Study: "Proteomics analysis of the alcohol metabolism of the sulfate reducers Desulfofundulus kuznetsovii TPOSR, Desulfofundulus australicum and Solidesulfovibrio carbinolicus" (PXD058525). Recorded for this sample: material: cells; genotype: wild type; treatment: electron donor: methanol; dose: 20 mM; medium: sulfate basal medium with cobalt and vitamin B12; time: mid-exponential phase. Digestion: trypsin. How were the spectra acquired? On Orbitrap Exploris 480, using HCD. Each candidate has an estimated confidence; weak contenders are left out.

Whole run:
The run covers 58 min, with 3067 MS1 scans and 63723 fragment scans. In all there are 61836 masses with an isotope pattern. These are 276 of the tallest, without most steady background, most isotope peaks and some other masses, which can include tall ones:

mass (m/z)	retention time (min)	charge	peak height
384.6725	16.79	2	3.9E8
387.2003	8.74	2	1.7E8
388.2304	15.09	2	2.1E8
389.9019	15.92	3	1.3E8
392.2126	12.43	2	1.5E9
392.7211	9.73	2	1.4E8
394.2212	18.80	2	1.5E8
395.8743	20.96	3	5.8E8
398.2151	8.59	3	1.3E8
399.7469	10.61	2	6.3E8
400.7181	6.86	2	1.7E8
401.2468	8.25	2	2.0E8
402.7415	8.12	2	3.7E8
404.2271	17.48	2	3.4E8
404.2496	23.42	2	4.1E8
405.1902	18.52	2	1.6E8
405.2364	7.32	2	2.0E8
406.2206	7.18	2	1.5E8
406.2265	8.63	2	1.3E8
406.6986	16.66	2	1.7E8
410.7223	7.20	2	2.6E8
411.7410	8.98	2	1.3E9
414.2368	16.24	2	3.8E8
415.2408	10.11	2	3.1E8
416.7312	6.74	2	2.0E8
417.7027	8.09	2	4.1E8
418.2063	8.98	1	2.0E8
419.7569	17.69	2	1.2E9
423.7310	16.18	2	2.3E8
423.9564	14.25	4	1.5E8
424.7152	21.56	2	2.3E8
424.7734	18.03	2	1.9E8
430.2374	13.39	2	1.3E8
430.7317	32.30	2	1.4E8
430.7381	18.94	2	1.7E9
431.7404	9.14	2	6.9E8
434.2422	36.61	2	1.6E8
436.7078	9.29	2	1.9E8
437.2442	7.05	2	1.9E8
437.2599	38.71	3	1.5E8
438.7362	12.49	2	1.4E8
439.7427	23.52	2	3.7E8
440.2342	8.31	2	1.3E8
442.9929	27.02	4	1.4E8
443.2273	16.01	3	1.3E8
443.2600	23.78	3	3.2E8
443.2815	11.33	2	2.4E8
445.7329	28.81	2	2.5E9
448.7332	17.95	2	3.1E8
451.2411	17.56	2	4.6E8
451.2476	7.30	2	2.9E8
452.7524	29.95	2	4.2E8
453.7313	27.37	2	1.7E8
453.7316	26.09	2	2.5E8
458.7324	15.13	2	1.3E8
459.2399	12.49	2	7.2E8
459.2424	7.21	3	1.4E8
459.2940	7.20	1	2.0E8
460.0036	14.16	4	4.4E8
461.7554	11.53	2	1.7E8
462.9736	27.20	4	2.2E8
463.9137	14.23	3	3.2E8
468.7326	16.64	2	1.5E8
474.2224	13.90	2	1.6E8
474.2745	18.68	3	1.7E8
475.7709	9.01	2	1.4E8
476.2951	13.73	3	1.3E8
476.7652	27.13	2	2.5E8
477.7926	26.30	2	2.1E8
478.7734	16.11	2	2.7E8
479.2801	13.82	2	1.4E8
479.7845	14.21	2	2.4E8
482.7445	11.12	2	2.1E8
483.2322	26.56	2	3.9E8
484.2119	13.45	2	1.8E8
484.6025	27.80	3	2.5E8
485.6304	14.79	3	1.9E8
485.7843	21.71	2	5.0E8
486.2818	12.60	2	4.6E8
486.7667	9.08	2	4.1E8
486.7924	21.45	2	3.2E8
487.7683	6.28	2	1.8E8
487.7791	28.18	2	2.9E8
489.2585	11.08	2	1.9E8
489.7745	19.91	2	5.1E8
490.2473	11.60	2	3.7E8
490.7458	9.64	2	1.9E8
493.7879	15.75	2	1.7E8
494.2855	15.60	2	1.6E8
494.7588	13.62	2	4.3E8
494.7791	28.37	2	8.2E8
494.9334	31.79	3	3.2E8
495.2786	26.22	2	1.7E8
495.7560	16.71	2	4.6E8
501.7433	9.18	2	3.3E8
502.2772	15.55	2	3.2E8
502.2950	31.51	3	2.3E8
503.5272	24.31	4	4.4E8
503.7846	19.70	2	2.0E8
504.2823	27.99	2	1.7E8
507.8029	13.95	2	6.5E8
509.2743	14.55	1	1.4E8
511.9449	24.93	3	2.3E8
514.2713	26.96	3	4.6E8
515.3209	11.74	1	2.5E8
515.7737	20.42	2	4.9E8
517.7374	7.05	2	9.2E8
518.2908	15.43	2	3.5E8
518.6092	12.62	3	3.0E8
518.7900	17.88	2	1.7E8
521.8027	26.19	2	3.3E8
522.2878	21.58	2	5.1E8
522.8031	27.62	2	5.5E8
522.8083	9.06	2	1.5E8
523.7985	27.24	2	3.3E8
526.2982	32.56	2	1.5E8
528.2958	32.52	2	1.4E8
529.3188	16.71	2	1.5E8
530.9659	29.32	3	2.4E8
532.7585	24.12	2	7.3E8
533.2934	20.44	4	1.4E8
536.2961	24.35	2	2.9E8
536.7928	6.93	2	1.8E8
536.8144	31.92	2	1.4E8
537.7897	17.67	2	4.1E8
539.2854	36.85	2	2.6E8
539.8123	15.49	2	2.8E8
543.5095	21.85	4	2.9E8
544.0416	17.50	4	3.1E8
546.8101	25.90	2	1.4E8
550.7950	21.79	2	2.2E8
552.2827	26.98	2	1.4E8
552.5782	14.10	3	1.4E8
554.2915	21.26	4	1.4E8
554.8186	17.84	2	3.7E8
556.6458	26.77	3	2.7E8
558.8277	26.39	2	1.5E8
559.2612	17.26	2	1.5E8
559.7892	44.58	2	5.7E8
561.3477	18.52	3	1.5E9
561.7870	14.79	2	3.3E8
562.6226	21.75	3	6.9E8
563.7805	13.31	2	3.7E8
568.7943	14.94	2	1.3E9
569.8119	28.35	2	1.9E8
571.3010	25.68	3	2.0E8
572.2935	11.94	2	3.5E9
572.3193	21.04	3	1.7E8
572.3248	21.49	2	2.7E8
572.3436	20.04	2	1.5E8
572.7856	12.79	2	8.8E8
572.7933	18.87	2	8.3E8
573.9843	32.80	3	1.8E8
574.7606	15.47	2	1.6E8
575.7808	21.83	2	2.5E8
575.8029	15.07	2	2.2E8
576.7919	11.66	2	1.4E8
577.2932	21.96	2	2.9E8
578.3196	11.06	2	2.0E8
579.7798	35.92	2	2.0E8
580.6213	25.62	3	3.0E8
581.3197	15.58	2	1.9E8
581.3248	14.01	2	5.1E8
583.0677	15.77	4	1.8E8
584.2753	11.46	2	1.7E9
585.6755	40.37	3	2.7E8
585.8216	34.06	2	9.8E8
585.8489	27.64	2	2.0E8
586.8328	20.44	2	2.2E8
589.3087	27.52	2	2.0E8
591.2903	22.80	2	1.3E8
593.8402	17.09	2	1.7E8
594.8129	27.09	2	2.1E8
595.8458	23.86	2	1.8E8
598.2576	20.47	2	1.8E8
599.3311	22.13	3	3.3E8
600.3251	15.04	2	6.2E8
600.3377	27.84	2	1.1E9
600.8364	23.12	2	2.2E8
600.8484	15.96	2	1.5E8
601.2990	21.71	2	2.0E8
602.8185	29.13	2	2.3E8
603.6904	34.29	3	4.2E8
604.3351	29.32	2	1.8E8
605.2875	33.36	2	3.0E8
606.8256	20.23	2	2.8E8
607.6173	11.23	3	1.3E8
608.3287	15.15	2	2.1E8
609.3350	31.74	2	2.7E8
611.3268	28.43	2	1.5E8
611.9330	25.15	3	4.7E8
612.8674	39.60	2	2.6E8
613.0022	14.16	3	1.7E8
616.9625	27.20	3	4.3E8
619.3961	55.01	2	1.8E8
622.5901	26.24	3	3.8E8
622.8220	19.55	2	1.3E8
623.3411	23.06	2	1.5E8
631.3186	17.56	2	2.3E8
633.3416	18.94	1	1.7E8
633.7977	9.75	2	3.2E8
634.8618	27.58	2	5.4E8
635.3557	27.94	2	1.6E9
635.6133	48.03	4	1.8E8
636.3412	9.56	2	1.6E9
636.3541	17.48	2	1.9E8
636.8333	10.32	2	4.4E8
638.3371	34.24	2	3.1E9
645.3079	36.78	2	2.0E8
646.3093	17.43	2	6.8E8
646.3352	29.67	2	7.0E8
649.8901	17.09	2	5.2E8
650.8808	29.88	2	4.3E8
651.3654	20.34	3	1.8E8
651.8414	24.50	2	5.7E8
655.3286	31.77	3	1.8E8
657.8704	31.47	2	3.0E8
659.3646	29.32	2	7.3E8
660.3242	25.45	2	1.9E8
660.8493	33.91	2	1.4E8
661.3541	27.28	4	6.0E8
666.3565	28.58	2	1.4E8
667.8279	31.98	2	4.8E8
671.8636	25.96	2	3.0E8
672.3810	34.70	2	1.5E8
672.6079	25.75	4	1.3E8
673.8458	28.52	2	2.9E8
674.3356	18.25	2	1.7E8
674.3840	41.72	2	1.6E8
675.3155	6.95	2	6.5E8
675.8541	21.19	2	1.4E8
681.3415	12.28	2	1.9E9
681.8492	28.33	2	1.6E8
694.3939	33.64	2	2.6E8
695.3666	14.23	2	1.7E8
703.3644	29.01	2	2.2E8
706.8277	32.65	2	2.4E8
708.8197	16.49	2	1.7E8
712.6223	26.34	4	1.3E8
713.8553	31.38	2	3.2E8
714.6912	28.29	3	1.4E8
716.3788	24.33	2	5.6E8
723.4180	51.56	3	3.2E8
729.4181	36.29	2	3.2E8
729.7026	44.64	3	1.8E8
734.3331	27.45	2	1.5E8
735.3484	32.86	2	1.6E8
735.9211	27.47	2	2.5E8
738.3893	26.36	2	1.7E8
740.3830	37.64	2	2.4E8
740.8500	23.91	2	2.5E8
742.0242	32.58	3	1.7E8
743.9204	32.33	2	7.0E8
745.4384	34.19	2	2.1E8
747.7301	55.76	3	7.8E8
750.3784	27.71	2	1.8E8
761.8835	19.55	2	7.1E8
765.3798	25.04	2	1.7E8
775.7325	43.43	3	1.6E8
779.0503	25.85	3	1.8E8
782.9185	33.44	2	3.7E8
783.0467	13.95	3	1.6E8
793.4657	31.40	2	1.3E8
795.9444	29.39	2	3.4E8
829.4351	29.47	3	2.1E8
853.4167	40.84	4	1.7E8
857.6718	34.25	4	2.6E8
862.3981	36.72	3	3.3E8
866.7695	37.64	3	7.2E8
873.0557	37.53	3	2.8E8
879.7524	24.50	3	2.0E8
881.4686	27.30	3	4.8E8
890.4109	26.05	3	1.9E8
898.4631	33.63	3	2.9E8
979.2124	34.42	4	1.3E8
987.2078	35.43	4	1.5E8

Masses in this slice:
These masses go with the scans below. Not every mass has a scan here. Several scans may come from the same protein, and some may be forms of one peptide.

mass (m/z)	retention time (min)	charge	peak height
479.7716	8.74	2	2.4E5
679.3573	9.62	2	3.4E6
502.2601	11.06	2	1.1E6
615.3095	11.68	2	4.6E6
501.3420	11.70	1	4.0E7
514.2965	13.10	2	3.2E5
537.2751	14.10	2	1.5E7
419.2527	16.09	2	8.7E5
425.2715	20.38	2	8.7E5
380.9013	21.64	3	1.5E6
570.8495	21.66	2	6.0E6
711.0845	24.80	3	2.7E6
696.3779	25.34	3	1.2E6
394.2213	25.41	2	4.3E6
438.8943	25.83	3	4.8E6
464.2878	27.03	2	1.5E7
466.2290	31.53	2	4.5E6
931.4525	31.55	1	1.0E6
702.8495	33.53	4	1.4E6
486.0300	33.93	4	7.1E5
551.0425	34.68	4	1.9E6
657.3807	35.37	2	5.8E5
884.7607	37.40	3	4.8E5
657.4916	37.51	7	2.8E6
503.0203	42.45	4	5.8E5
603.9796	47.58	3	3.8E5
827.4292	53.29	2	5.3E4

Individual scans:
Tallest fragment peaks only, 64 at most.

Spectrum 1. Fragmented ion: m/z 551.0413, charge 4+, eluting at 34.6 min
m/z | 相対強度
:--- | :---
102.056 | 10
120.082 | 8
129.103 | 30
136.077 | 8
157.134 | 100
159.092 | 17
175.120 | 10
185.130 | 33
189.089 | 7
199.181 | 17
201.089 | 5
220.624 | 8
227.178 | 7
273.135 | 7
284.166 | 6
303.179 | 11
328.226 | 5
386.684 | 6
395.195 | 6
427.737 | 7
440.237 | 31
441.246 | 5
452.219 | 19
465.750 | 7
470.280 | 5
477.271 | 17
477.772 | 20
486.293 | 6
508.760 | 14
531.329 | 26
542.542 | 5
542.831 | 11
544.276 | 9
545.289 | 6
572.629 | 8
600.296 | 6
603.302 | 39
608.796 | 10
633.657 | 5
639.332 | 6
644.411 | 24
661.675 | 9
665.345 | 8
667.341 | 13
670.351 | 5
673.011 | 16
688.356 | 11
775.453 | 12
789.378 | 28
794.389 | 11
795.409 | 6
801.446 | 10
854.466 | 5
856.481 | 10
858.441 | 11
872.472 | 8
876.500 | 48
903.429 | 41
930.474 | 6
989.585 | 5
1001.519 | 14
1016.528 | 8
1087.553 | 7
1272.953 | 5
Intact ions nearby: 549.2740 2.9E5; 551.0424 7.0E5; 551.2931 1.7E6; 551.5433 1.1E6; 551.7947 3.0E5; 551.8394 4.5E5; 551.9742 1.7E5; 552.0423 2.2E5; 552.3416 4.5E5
Labelled peaks:
175.120: y1
303.179: y2
440.237: y3
220.624: y3++
603.302: y4
789.378: y5
395.195: y5++
903.429: y6
452.219: y6++
1016.528: y7
508.760: y7++
1087.553: y8
544.276: y8++
608.796: y9++
665.345: y10++
794.389: y12++
858.441: y13++
572.629: y13+++
639.332: y15+++
673.011: y16+++
185.130: b2
486.293: b5
872.472: b8
633.657: b16+++
386.684: y5-NH3++
600.296: y9-NH3++
854.466: b8-H2O
427.737: b8-H2O++
157.134: a2
189.089: int(TS)
201.089: int(EA)
102.056: immonium E
136.077: immonium Y
159.092: immonium W
Call: ALTSLKEEIEAINWYHQR
Match confidence: 99%
Probable co-eluting peptide: LLTMLGVTVR, charge 2, m/z 551.84; its peaks: b2 227.178, b3 328.226, y5 531.329, y6 644.411, y7 775.453, y8 876.500, y9 989.585

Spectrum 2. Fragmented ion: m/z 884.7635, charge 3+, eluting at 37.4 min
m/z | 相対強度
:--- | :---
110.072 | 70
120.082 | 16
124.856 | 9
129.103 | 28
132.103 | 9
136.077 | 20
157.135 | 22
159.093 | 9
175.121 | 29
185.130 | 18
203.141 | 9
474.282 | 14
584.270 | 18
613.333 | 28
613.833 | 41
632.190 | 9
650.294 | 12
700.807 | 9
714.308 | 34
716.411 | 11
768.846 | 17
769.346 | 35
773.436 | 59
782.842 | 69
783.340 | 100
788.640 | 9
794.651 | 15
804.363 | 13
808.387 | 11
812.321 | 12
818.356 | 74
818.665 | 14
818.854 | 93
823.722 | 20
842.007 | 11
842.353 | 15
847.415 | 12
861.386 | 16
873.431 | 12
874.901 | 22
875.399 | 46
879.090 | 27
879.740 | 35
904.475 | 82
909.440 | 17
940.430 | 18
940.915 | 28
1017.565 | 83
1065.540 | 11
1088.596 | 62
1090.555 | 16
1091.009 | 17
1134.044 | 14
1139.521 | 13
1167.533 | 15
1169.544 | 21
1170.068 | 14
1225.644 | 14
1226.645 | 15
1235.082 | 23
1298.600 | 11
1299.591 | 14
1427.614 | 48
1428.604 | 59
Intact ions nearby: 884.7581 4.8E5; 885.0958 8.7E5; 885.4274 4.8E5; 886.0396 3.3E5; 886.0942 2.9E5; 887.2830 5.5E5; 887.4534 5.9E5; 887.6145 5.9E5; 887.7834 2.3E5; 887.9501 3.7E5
Labelled peaks:
175.121: y1
474.282: y3
716.411: y5
773.436: y6
904.475: y7
1017.565: y8
1088.596: y9
1225.644: y10
613.333: y10++
185.130: b2
909.440: b8
1167.533: b10
584.270: b10++
1427.614: b12
714.308: b12++
782.842: b13++
818.356: b14++
874.901: b15++
940.430: b16++
157.135: a2
879.090: prec-NH3+++
110.072: immonium H
159.093: immonium W
613.833: y10++ 13C
783.340: b13++ 13C
818.854: b14++ 13C
1226.645: y10 13C
Call: AIMAHNRDEEMEHAIMGLEWLR
Match confidence: 99%

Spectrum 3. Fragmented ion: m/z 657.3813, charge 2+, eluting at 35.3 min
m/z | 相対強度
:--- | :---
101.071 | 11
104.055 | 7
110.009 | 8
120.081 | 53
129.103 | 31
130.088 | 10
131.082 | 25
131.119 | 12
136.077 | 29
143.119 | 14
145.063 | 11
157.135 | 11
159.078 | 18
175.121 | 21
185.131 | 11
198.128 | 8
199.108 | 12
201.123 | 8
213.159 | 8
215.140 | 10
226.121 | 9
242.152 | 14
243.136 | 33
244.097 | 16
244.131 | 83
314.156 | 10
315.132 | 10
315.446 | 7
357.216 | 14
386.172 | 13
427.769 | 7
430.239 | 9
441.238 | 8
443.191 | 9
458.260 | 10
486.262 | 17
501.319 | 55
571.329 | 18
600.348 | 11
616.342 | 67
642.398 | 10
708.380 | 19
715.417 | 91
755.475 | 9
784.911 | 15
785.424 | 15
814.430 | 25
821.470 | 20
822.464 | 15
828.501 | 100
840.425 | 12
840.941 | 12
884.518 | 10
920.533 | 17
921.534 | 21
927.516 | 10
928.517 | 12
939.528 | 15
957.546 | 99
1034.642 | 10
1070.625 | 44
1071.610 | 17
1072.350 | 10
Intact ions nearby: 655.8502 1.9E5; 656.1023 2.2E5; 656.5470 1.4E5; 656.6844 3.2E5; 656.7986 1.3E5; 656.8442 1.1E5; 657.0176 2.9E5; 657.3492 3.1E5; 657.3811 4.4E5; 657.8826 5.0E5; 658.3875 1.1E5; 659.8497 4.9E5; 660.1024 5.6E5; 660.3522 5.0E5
Labelled peaks:
175.121: y1
501.319: y5
616.342: y6
715.417: y7
828.501: y8
957.546: y9
1070.625: y10
145.063: b2
244.131: b3
357.216: b4
486.262: b5
939.528: y9-H2O
226.121: b3-H2O
215.140: int(LE-CO)
243.136: int(LE)
244.097: int(DAG)
Call: SGVLELVDAGVVR
Match confidence: 99%

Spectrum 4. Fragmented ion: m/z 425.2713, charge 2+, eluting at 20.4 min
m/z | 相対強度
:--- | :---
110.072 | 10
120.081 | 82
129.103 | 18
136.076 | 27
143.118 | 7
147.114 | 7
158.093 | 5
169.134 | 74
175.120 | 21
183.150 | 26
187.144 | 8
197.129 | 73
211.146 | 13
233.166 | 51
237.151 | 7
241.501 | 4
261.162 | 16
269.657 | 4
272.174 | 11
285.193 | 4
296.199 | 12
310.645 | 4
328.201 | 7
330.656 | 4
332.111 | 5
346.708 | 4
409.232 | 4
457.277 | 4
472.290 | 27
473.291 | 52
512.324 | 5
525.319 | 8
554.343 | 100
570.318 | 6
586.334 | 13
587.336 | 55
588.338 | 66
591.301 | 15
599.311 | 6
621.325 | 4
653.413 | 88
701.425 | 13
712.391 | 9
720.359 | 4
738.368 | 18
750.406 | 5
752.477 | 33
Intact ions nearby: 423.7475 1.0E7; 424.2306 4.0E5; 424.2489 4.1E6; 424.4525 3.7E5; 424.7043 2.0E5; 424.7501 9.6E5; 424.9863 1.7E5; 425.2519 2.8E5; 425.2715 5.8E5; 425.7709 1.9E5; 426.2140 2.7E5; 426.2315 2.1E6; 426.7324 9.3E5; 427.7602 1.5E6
Labelled peaks:
147.114: y1
554.343: y5
653.413: y6
752.477: y7
197.129: b2
296.199: b3
129.103: y1-H2O
169.134: a2
Call: PVVPRPGK
Match confidence: 95%

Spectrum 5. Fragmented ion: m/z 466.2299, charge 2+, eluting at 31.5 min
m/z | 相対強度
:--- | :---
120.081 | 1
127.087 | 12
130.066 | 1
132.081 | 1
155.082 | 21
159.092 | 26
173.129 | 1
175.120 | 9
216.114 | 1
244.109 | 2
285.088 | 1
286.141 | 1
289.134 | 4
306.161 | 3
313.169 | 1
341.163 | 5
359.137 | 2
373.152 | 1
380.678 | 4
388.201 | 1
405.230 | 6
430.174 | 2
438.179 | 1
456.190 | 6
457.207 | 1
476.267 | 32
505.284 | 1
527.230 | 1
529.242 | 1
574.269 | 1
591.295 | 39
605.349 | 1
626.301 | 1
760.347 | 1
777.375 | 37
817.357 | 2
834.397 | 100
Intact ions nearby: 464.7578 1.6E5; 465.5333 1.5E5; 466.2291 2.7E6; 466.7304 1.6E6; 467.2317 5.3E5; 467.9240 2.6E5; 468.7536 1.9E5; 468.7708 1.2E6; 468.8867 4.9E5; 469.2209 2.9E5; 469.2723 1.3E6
Labelled peaks:
175.120: y1
306.161: y2
405.230: y3
476.267: y4
591.295: y5
777.375: y6
834.397: y7
155.082: b2
341.163: b3
456.190: b4
527.230: b5
626.301: b6
289.134: y2-NH3
388.201: y3-NH3
574.269: y5-NH3
760.347: y6-NH3
380.678: y6-NH3++
438.179: b4-H2O
127.087: a2
313.169: a3
216.114: int(GW-CO)
244.109: int(GW)
286.141: int(DAV)
359.137: int(GWD)
373.152: int(WDA)
430.174: int(GWDA)
159.092: immonium W
Call: PGWDAVMR
Match confidence: 99%

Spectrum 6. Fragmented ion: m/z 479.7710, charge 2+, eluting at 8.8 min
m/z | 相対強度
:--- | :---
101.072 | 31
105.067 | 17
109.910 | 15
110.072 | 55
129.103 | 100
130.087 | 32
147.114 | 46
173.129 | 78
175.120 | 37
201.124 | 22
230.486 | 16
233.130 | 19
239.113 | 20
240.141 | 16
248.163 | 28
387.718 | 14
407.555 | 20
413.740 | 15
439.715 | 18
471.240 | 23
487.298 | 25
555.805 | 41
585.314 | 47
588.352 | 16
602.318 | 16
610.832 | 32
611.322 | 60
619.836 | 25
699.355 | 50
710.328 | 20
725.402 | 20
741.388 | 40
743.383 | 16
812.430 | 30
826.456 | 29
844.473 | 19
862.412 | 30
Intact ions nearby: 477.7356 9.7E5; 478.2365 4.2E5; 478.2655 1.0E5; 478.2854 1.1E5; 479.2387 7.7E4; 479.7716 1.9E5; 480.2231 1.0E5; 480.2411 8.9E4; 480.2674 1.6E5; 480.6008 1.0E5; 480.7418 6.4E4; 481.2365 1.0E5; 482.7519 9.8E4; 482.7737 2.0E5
Labelled peaks: no ion series assigned
Call: unknown

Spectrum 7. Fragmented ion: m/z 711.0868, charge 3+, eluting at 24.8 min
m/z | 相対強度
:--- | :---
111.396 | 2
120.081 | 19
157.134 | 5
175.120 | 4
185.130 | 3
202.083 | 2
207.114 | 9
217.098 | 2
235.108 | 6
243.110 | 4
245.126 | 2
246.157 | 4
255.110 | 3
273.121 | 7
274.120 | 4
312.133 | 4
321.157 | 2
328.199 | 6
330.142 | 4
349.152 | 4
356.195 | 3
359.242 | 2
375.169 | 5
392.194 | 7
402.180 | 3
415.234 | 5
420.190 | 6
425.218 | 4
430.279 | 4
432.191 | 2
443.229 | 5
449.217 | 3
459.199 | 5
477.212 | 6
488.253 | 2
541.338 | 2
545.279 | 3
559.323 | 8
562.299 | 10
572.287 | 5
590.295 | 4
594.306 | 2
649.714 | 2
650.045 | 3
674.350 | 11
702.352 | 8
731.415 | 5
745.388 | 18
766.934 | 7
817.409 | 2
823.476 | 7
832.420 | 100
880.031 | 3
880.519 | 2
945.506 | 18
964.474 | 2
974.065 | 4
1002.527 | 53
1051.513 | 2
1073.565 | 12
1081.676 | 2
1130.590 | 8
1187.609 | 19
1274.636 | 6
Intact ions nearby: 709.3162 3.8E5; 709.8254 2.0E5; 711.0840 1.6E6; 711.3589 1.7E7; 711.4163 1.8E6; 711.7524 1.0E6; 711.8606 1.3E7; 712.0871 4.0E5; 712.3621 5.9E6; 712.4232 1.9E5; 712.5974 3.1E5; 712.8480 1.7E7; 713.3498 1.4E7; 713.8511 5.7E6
Labelled peaks:
1081.676: y10
541.338: y10++
731.415: y13++
766.934: y14++
823.476: y15++
974.065: y18++
185.130: b2
1130.590: b11-NH3
157.134: a2
Call: LASTLIAHNEPLLRPAVSTK
Match confidence: 90%

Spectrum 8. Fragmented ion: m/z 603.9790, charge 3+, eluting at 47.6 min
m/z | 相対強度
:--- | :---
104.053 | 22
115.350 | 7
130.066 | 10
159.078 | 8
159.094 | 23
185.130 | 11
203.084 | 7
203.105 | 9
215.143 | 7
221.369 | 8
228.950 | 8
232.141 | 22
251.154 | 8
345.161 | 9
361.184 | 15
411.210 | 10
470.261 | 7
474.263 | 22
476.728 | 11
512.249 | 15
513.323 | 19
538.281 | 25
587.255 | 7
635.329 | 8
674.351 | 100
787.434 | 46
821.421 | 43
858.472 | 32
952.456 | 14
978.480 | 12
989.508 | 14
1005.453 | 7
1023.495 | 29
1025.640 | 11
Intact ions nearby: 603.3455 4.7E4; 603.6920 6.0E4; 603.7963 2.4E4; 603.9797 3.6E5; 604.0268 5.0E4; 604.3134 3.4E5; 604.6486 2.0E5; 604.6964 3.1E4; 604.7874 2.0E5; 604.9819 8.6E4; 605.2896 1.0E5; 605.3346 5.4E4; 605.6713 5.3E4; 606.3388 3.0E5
Labelled peaks:
232.141: y2
361.184: y3
474.263: y4
674.351: y6
787.434: y7
858.472: y8
989.508: y9
251.154: b2
538.281: b4
635.329: b5
821.421: b6
411.210: b6++
952.456: b7
476.728: b7++
1023.495: b8
512.249: b8++
185.130: int(AL)
104.053: immonium M
159.094: immonium W
Call: LHWTPWMALAEIEGR
Match confidence: 99%

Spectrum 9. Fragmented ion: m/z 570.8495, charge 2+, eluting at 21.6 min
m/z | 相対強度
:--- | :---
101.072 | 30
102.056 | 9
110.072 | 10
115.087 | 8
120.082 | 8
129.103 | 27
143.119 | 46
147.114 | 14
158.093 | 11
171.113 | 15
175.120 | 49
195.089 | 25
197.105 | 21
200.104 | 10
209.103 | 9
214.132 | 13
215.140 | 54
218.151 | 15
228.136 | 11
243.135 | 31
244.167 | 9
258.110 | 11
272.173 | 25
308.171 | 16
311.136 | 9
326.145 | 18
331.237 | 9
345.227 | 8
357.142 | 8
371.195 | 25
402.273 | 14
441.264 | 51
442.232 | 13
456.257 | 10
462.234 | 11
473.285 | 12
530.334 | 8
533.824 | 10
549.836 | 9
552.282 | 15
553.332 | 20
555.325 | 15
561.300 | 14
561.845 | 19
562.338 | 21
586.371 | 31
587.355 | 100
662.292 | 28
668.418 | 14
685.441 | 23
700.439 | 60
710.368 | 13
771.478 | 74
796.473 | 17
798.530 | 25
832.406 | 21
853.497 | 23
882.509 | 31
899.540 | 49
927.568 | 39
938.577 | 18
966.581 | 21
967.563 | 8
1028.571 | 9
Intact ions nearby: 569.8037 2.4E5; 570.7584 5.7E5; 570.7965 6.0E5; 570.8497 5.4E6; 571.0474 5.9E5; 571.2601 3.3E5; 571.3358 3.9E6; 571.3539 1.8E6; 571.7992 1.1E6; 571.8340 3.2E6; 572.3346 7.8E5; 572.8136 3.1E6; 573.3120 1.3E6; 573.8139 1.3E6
Labelled peaks:
175.120: y1
345.227: y3
473.285: y4
586.371: y5
685.441: y6
798.530: y7
927.568: y8
214.132: b2
456.257: b4
555.325: b5
668.418: b6
796.473: b7
853.497: b8
966.581: b9
158.093: y1-NH3
533.824: y9-NH3++
197.105: b2-NH3
326.145: b3-NH3
561.845: prec-H2O++
562.338: prec-NH3++
101.072: immonium Q
102.056: immonium E
Call: GRELVIQGLR
Match confidence: 99%

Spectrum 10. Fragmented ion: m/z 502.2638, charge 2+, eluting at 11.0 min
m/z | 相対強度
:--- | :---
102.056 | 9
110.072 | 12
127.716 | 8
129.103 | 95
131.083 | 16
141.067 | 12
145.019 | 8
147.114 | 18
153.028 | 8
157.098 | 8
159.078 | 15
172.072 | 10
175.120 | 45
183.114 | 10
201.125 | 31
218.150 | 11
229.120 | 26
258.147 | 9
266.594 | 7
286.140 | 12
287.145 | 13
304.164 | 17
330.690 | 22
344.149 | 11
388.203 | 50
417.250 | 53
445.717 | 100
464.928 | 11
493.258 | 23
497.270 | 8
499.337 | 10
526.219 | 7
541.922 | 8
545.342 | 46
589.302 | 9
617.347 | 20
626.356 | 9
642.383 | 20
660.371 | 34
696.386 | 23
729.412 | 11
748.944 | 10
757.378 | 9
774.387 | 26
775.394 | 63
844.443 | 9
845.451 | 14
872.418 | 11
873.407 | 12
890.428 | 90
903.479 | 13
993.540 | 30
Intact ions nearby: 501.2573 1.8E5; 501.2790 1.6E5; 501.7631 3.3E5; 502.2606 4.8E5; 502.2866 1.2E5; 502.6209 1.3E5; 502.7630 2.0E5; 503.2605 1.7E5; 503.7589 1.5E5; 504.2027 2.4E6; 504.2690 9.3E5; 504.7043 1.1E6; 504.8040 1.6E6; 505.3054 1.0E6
Labelled peaks:
175.120: y1
304.164: y2
417.250: y3
545.342: y4
660.371: y5
330.690: y5++
775.394: y6
388.203: y6++
890.428: y7
445.717: y7++
229.120: b2
344.149: b3
872.418: y7-H2O
873.407: y7-NH3
201.125: a2
493.258: prec-H2O++
102.056: immonium E
Call: LDDDKLER
Match confidence: 90%

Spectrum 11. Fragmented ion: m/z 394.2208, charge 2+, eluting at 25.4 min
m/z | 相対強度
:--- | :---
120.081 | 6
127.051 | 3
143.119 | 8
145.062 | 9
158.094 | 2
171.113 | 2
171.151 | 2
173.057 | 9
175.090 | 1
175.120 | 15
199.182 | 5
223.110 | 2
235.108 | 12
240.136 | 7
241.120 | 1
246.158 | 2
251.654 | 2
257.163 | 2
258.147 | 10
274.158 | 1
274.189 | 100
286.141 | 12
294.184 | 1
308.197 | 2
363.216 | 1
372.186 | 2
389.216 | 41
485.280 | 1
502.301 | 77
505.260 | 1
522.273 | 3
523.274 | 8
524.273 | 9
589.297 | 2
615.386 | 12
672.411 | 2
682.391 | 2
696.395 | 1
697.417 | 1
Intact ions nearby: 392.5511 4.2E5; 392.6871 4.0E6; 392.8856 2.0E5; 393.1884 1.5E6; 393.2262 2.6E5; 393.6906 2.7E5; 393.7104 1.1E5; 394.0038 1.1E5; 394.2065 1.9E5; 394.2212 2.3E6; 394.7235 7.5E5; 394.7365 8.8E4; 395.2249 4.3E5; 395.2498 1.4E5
Labelled peaks:
175.120: y1
274.189: y2
389.216: y3
502.301: y4
251.654: y4++
615.386: y5
308.197: y5++
672.411: y6
173.057: b2
286.141: b3
158.094: y1-NH3
257.163: y2-NH3
372.186: y3-NH3
145.062: a2
258.147: a3
143.119: int(GL-CO)
171.113: int(GL)
Call: DGLLDVR
Match confidence: 99%

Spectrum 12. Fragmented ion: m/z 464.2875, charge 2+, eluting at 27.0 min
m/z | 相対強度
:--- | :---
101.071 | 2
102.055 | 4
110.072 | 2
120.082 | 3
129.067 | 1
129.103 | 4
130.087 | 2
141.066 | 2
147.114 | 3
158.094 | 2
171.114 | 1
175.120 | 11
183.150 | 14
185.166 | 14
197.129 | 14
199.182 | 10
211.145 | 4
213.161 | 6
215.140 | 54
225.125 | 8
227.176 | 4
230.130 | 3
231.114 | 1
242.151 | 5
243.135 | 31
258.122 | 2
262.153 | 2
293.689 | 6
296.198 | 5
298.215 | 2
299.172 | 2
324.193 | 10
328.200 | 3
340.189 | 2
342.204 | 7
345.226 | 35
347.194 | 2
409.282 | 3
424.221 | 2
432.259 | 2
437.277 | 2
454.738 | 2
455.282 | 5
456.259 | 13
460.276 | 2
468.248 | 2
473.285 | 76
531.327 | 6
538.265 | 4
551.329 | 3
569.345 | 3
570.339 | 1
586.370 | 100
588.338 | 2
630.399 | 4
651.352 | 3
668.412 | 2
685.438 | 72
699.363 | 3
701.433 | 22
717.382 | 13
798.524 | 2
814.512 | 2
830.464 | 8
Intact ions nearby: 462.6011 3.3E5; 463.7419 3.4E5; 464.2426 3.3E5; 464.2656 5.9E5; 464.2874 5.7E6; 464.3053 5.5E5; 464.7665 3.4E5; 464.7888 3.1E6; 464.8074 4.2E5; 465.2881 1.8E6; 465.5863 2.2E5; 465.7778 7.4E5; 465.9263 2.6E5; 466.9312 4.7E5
Compared with scan 9, this peptide measures about 213.12 Da lighter. Recurring here: scan 9's y1, y3, y4, y5, y6 and y7. Moved by the same mass: scan 9's b4 to 243.135 (b2 here), b5 to 342.204 (b3 here).
Labelled peaks:
175.120: y1
345.226: y3
473.285: y4
586.370: y5
293.689: y5++
685.438: y6
798.524: y7
243.135: b2
342.204: b3
158.094: y1-NH3
328.200: y3-NH3
456.259: y4-NH3
569.345: y5-NH3
668.412: y6-NH3
225.125: b2-H2O
324.193: b3-H2O
437.277: b4-H2O
102.055: a1
215.140: a2
171.114: int(GL)
185.166: int(LV-CO)
213.161: int(LV)
242.151: int(IQ)
299.172: int(IQG)
101.071: immonium Q
Call: ELVIQGLR
Match confidence: 99%

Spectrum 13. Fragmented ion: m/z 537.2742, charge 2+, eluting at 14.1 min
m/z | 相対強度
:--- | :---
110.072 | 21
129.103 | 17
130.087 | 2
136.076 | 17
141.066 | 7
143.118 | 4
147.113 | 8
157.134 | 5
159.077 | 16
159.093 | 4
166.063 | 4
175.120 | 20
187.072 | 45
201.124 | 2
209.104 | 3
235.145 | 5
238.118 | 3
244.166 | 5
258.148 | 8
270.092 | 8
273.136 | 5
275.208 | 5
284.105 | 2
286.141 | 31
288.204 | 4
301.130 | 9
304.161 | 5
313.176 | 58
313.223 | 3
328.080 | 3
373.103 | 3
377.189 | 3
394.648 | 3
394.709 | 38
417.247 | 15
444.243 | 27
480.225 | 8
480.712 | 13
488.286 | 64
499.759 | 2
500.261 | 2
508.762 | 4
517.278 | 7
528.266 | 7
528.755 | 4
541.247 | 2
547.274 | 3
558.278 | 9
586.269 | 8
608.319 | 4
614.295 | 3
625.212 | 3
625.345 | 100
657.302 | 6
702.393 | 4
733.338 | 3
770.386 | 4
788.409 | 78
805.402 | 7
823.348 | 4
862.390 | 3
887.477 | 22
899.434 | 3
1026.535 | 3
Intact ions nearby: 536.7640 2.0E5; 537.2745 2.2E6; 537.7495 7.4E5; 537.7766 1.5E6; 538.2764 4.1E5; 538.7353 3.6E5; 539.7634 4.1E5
Labelled peaks:
175.120: y1
304.161: y2
417.247: y3
488.286: y4
625.345: y5
313.176: y5++
788.409: y6
394.709: y6++
887.477: y7
444.243: y7++
508.762: y8++
187.072: b2
286.141: b3
586.269: b5
657.302: b6
770.386: b7
899.434: b8
608.319: y5-NH3
499.759: y8-H2O++
159.077: a2
258.148: a3
528.266: prec-H2O++
209.104: int(HA)
273.136: int(YH-CO)
301.130: int(YH)
110.072: immonium H
136.076: immonium Y
500.261: y8-H2O++ 13C
Call: GEVYHALER
Match confidence: 99%

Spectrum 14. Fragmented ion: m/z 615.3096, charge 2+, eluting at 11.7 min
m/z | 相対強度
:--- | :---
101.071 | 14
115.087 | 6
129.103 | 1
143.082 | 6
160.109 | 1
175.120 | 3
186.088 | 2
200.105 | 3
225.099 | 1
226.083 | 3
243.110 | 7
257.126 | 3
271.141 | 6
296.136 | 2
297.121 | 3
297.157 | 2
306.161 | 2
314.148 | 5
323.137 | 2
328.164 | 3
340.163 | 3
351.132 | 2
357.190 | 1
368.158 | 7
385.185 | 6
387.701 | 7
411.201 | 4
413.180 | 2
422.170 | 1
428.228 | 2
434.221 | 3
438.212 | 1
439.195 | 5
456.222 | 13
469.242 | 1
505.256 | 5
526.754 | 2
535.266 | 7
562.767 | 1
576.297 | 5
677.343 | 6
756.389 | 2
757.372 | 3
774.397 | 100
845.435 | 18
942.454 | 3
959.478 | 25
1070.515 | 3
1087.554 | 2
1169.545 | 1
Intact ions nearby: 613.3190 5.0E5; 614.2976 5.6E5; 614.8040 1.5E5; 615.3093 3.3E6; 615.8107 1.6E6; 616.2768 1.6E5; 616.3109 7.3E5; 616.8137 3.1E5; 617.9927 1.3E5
Labelled peaks:
175.120: y1
306.161: y2
434.221: y3
505.256: y4
576.297: y5
677.343: y6
774.397: y7
387.701: y7++
845.435: y8
959.478: y9
143.082: b2
271.141: b3
385.185: b4
456.222: b5
756.389: y7-H2O
757.372: y7-NH3
942.454: y9-NH3
1070.515: y10-NH3
368.158: b4-NH3
438.212: b5-H2O
439.195: b5-NH3
535.266: b6-H2O
115.087: a2
357.190: a4
428.228: a5
186.088: int(NA)
200.105: int(AQ)
243.110: int(QN)
314.148: int(AQN)
411.201: int(QNAP)
469.242: int(PTAAQ)
101.071: immonium Q
Call: AAQNAPTAAQMR
Match confidence: 99%

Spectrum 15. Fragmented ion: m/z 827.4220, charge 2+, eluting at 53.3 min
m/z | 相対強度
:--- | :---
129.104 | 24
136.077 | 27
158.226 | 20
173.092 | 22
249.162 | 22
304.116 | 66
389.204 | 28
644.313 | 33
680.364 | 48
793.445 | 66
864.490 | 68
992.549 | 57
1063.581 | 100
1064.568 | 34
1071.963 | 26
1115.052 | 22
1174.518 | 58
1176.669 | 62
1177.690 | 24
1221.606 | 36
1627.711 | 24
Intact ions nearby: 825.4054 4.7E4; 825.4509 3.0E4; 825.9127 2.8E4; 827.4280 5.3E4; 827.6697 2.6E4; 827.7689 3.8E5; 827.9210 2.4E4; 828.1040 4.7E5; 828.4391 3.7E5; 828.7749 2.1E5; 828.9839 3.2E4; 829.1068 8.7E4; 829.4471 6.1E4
Labelled peaks: no ion series assigned
Call: none found
Several fragments fit a peptide of similar m/z: TSDIAGDGTTTATILAQAIFTEGVK, charge 3, m/z 827.77; its peaks: b3 304.116, y6 680.364, y7 793.445, y10 1063.581, y11 1176.669

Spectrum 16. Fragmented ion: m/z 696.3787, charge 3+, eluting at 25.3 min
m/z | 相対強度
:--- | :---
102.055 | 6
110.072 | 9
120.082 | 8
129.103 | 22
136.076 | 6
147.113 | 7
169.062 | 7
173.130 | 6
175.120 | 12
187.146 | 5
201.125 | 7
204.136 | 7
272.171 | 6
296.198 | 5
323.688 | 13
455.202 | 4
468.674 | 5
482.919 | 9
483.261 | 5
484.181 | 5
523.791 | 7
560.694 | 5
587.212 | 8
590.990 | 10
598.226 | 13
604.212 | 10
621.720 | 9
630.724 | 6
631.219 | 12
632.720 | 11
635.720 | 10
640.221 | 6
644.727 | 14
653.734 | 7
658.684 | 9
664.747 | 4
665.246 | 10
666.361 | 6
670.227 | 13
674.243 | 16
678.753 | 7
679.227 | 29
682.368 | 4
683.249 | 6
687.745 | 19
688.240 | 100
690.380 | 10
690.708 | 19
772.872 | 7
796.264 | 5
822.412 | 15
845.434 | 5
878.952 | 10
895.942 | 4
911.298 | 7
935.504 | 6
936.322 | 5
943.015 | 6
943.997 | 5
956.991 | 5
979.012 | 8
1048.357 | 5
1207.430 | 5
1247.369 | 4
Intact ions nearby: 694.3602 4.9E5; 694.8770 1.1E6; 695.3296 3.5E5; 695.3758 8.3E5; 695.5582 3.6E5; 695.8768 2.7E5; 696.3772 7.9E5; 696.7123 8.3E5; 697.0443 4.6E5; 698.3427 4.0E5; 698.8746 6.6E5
Labelled peaks:
175.120: y1
323.688: y5++
523.791: y9++
666.361: y11++
943.997: y16++
658.684: y17+++
201.125: b2
772.872: y13-NH3++
822.412: y14-NH3++
878.952: y15-NH3++
935.504: y16-NH3++
979.012: y17-NH3++
296.198: b3-H2O
173.130: a2
690.380: prec-H2O+++
690.708: prec-NH3+++
102.055: immonium E
Call: ISLLVDDRETAIDRESVR
Match confidence: 90%

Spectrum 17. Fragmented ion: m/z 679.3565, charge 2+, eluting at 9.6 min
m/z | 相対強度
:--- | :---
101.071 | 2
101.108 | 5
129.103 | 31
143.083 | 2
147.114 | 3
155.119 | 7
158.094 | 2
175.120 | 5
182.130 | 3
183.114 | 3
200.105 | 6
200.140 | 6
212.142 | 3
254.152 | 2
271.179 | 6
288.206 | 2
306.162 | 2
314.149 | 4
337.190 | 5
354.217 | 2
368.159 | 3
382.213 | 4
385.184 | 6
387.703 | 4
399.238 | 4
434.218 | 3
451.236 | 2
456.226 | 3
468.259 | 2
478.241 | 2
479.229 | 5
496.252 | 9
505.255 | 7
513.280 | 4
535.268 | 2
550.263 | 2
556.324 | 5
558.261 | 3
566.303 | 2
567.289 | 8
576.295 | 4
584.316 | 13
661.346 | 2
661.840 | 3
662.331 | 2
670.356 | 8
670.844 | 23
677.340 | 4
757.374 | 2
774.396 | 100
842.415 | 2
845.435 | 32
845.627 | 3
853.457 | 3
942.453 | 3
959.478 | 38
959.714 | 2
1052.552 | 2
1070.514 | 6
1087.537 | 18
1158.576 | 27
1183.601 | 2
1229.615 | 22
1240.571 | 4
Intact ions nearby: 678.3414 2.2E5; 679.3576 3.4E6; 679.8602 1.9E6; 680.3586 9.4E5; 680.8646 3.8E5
Against scan 14, the neutral mass is about 128.09 Da heavier. Shared peaks include scan 14's y3, y4, y5, y6, y7, y7++, y8 and y9. Shifted by that mass: that scan's b2 to 271.179 (b3 here), b3 to 399.238 (b4 here), b4 to 513.280 (b5 here), b5 to 584.316 (b6 here).
Labelled peaks:
175.120: y1
306.162: y2
434.218: y3
505.255: y4
576.295: y5
677.340: y6
774.396: y7
387.703: y7++
845.435: y8
959.478: y9
1087.537: y10
1158.576: y11
1229.615: y12
200.140: b2
271.179: b3
399.238: b4
513.280: b5
584.316: b6
853.457: b9
1052.552: b11
1183.601: b12
158.094: y1-NH3
757.374: y7-NH3
942.453: y9-NH3
1070.514: y10-NH3
535.268: y10-H2O++
182.130: b2-H2O
183.114: b2-NH3
254.152: b3-NH3
382.213: b4-NH3
496.252: b5-NH3
566.303: b6-H2O
567.289: b6-NH3
101.108: a1
556.324: a6
670.356: prec-H2O++
670.844: prec-NH3++
143.083: int(AA)
200.105: int(AQ)
314.149: int(AQN)
385.184: int(AAQN)
101.071: immonium Q
Call: KAAQNAPTAAQMR
Match confidence: 99%

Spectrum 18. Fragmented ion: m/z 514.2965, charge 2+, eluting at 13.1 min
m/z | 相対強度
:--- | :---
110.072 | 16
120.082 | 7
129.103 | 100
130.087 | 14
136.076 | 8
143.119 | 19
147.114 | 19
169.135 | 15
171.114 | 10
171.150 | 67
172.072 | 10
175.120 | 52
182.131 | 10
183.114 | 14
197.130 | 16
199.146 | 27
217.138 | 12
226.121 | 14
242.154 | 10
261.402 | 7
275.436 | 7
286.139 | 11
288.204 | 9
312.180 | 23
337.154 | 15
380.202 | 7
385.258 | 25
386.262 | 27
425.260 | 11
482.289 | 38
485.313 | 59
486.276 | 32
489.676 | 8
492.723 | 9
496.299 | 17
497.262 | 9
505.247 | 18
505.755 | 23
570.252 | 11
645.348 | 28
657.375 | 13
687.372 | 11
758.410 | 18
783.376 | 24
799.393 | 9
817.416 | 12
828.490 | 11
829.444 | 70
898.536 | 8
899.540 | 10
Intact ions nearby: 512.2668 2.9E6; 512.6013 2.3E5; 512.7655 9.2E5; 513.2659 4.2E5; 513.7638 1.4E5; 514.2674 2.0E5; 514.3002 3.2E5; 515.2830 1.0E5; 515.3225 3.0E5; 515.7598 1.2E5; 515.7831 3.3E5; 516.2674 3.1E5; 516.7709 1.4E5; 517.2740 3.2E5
Labelled peaks:
147.114: y1
485.313: y4
687.372: y6
758.410: y7
829.444: y8
199.146: b2
129.103: y1-H2O
130.087: y1-NH3
171.150: a2
242.154: int(VAA)
Call: VVAASDPQIK
Match confidence: 90%

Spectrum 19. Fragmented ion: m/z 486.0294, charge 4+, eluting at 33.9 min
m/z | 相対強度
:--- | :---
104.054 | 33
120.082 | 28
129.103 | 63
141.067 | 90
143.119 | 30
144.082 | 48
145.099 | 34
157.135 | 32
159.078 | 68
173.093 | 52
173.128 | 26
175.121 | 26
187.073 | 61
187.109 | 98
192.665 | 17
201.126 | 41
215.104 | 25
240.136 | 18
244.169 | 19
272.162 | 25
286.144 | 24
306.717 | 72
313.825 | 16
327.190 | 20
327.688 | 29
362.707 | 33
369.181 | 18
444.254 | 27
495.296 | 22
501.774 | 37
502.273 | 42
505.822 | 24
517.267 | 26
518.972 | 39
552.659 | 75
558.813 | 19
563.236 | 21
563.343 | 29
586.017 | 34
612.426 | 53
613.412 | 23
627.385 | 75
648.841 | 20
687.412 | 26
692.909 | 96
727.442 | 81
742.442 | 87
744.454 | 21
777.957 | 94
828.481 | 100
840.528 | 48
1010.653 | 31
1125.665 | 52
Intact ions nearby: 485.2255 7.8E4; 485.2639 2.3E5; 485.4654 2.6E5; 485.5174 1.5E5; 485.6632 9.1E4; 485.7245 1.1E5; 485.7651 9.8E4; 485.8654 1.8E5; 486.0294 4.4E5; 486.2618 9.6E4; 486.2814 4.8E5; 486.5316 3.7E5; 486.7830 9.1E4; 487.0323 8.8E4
Labelled peaks:
244.169: y2
612.426: y5
306.717: y5++
727.442: y6
840.528: y7
1010.653: y9
505.822: y9++
1125.665: y10
563.343: y10++
627.385: y11++
692.909: y12++
742.442: y13++
495.296: y13+++
777.957: y14++
518.972: y14+++
828.481: y15++
552.659: y15+++
187.073: b2
286.144: b3
129.103: y1-H2O
369.181: b4-H2O
159.078: a2
145.099: int(TA-CO)
173.093: int(TA)
173.128: int(VT-CO)
187.109: int(DV-CO)
201.126: int(VT)
215.104: int(DV)
272.162: int(VTA)
104.054: immonium M
Call: ADVTAVMKDGLLDVRLPK
Match confidence: 99%

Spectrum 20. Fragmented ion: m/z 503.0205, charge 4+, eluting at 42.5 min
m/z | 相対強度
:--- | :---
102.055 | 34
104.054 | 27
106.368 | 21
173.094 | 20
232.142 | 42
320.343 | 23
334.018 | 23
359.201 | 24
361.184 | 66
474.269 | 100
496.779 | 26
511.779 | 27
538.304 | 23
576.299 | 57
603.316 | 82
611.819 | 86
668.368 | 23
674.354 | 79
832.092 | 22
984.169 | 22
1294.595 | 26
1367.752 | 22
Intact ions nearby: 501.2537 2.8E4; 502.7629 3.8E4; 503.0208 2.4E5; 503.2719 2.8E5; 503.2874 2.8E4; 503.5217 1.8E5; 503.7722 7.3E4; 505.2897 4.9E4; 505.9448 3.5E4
Compared with scan 8, the neutral mass is about 199.14 Da heavier. Recurring here: scan 8's y2, y3, y4 and y6. Shifted by that mass, divided by the ion's charge: scan 8's b7++ to 576.299 (b9++ here), b8++ to 611.819 (b10++ here).
Labelled peaks:
232.142: y2
361.184: y3
474.269: y4
603.316: y5
674.354: y6
576.299: b9++
611.819: b10++
668.368: b11++
102.055: immonium E
104.054: immonium M
Call: AKLHWTPWMALAEIEGR
Match confidence: 90%

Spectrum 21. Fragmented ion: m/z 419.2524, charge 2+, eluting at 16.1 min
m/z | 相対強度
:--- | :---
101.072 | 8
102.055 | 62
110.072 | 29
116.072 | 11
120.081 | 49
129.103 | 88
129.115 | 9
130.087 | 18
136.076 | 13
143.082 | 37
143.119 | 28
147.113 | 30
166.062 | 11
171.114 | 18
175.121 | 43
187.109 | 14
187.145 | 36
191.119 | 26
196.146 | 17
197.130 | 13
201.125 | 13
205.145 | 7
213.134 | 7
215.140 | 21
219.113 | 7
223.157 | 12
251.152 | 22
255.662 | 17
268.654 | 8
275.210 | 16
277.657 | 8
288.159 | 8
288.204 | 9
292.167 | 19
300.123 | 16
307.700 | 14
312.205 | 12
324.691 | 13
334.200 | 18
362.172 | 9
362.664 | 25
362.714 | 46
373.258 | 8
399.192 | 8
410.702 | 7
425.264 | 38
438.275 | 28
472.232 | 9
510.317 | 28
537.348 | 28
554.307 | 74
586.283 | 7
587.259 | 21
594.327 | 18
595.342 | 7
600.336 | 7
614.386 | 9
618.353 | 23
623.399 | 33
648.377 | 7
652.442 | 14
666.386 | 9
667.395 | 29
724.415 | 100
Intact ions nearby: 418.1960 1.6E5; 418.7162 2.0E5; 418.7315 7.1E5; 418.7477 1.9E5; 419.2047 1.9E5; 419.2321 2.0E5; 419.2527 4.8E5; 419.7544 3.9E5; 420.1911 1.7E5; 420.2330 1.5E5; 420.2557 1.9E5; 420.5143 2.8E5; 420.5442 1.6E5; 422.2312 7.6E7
Labelled peaks:
175.121: y1
288.204: y2
425.264: y3
554.307: y4
277.657: y4++
667.395: y5
334.200: y5++
724.415: y6
362.714: y6++
171.114: b2
268.654: y4-H2O++
143.119: a2
102.055: immonium E
110.072: immonium H
129.115: immonium R
Call: LGIEHLR
Match confidence: 95%

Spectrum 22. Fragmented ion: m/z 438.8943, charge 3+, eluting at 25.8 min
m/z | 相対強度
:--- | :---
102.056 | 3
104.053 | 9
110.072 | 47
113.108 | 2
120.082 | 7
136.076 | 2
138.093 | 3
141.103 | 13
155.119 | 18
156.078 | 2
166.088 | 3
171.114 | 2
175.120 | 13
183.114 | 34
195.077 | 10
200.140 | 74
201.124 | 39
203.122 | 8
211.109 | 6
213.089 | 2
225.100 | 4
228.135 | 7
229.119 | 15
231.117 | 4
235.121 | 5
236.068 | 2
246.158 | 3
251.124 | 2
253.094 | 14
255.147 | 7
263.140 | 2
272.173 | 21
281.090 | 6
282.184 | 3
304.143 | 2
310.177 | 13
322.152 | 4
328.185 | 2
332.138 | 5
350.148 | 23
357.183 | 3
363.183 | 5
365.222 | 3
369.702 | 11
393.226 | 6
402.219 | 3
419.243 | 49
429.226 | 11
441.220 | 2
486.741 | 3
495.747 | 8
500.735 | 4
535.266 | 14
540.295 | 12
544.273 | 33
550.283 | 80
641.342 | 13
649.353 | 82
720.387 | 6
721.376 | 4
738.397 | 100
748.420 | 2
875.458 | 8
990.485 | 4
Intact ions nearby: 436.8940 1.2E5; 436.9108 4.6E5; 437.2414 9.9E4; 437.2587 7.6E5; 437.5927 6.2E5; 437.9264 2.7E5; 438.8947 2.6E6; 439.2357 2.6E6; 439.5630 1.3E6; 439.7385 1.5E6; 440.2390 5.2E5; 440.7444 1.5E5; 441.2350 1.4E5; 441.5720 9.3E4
Labelled peaks:
175.120: y1
246.158: y2
393.226: y3
540.295: y4
641.342: y5
738.397: y6
369.702: y6++
875.458: y7
990.485: y8
495.747: y8++
544.273: y9++
363.183: y9+++
228.135: b2
535.266: b9++
720.387: y6-H2O
721.376: y6-NH3
429.226: y7-H2O++
486.741: y8-H2O++
211.109: b2-NH3
200.140: a2
213.089: int(PD)
225.100: int(DH-CO)
235.121: int(HP)
253.094: int(DH)
350.148: int(PDH)
110.072: immonium H
120.082: immonium F
Call: NLPDHPTFFAR
Match confidence: 99%
Probable co-eluting peptide: EVVMFPR, charge 2, m/z 439.24; its peaks: b2 229.119, y2 272.173, y3 419.243, y4 550.283, y5 649.353, y6 748.420

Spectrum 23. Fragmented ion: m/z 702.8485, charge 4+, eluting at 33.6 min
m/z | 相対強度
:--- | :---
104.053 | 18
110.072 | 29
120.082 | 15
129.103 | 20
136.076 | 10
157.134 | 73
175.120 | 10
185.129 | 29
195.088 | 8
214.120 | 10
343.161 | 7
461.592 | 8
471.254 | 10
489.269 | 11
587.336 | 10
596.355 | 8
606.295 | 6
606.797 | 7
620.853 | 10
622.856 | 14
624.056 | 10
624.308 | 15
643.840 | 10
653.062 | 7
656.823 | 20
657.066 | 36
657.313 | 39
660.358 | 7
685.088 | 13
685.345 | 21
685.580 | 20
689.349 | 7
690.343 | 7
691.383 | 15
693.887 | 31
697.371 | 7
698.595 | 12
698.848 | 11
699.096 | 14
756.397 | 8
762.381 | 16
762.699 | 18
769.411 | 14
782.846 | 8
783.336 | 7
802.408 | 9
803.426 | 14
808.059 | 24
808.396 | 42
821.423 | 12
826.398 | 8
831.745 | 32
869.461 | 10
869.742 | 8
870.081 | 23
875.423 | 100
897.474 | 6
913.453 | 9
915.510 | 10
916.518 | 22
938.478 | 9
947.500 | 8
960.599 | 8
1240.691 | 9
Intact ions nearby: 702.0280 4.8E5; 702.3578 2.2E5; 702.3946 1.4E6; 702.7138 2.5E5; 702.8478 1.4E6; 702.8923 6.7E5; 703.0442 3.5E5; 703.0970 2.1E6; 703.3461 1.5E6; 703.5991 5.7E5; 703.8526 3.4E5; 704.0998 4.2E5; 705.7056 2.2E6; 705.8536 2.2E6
Against scan 2, the neutral mass is about 156.10 Da heavier. Recurring here: scan 2's b2, b13++ and y1. Shifted by that mass, divided by the ion's charge: that scan's y10++ to 691.383 (y11++ here).
Labelled peaks:
175.120: y1
587.336: y9++
622.856: y10++
691.383: y11++
821.423: y13++
762.381: y18+++
808.059: y19+++
831.745: y20+++
624.056: y20++++
875.423: y21+++
685.088: y22++++
185.129: b2
782.846: b13++
157.134: a2
698.595: prec-NH3++++
104.053: immonium M
110.072: immonium H
624.308: y20++++ 13C
685.345: y22++++ 13C
698.848: prec-NH3++++ 13C
699.096: prec-NH3++++ 13C2
808.396: y19+++ 13C
Call: AIMAHNRDEEMEHAIMGLEWLRR
Match confidence: 90%

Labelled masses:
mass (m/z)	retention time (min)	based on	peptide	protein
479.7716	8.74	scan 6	no label	-
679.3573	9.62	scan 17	KAAQNAPTAAQMR	5-oxopent-3-ene-1,2,5-tricarboxylate decarboxylase (A0A4P6HGW9)
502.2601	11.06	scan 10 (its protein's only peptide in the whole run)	LDDDKLER	gatC (rests on one peptide)
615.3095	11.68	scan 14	AAQNAPTAAQMR	5-oxopent-3-ene-1,2,5-tricarboxylate decarboxylase (A0A4P6HGW9)
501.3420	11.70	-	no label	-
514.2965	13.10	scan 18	VVAASDPQIK	Ferritin (A0A4V0YQQ6)
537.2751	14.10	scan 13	GEVYHALER	Heat-shock protein Hsp20 (A0A4P6HGG8)
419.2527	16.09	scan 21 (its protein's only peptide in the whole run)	LGIEHLR	ABC transporter ATP-binding protein (A0A4P6HLH2) (rests on one peptide)
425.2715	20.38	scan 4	PVVPRPGK	5-oxopent-3-ene-1,2,5-tricarboxylate decarboxylase (A0A4P6HGW9)
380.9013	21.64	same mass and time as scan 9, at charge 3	GRELVIQGLR	Heat-shock protein Hsp20 (A0A4P6HGG8)
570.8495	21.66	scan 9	GRELVIQGLR	Heat-shock protein Hsp20 (A0A4P6HGG8)
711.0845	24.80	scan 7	LASTLIAHNEPLLRPAVSTK	5-oxopent-3-ene-1,2,5-tricarboxylate decarboxylase (A0A4P6HGW9)
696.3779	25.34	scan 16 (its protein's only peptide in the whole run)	ISLLVDDRETAIDRESVR	Pyridoxamine 5'-phosphate oxidase N-terminal domain-containing protein (A0A4P6HL57) (rests on one peptide)
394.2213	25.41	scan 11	DGLLDVR	Heat-shock protein Hsp20 (A0A4P6HGG8)
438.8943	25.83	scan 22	NLPDHPTFFAR	5-oxopent-3-ene-1,2,5-tricarboxylate decarboxylase (A0A4P6HGW9)
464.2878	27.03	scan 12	ELVIQGLR	Heat-shock protein Hsp20 (A0A4P6HGG8)
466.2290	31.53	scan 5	PGWDAVMR	Ferritin (A0A4V0YQQ6)
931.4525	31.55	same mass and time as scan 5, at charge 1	PGWDAVMR	Ferritin (A0A4V0YQQ6)
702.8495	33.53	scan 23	AIMAHNRDEEMEHAIMGLEWLRR	Ferritin (A0A4V0YQQ6)
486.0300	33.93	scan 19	ADVTAVMKDGLLDVRLPK	Heat-shock protein Hsp20 (A0A4P6HGG8)
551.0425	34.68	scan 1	ALTSLKEEIEAINWYHQR	Ferritin (A0A4V0YQQ6)
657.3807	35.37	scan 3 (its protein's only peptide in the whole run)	SGVLELVDAGVVR	ruvC (rests on one peptide)
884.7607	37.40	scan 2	AIMAHNRDEEMEHAIMGLEWLR	Ferritin (A0A4V0YQQ6)
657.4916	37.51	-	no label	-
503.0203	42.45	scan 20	AKLHWTPWMALAEIEGR	Heat-shock protein Hsp20 (A0A4P6HGG8)
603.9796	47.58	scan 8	LHWTPWMALAEIEGR	Heat-shock protein Hsp20 (A0A4P6HGG8)
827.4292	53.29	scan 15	no label	-

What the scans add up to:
- Scans 1, 2, 5, 18 and 23: 5 peptides of Ferritin (C3Y92_07775, A0A4V0YQQ6, Solidesulfovibrio carbinolicus). These scans cover residues 21-71 and 74-81 of its 122 residues.
- Scans 4, 7, 14, 17 and 22: 5 peptides of 5-oxopent-3-ene-1,2,5-tricarboxylate decarboxylase (C3Y92_01550, A0A4P6HGW9, Solidesulfovibrio carbinolicus). These scans cover residues 52-64, 72-79 and 98-128 of its 291 residues.
- Scans 8, 9, 11, 12, 13, 19 and 20: 7 peptides of Heat-shock protein Hsp20 (C3Y92_02840, A0A4P6HGG8, Solidesulfovibrio carbinolicus). These scans cover residues 2-18, 70-79, 87-95 and 113-130 of its 143 residues.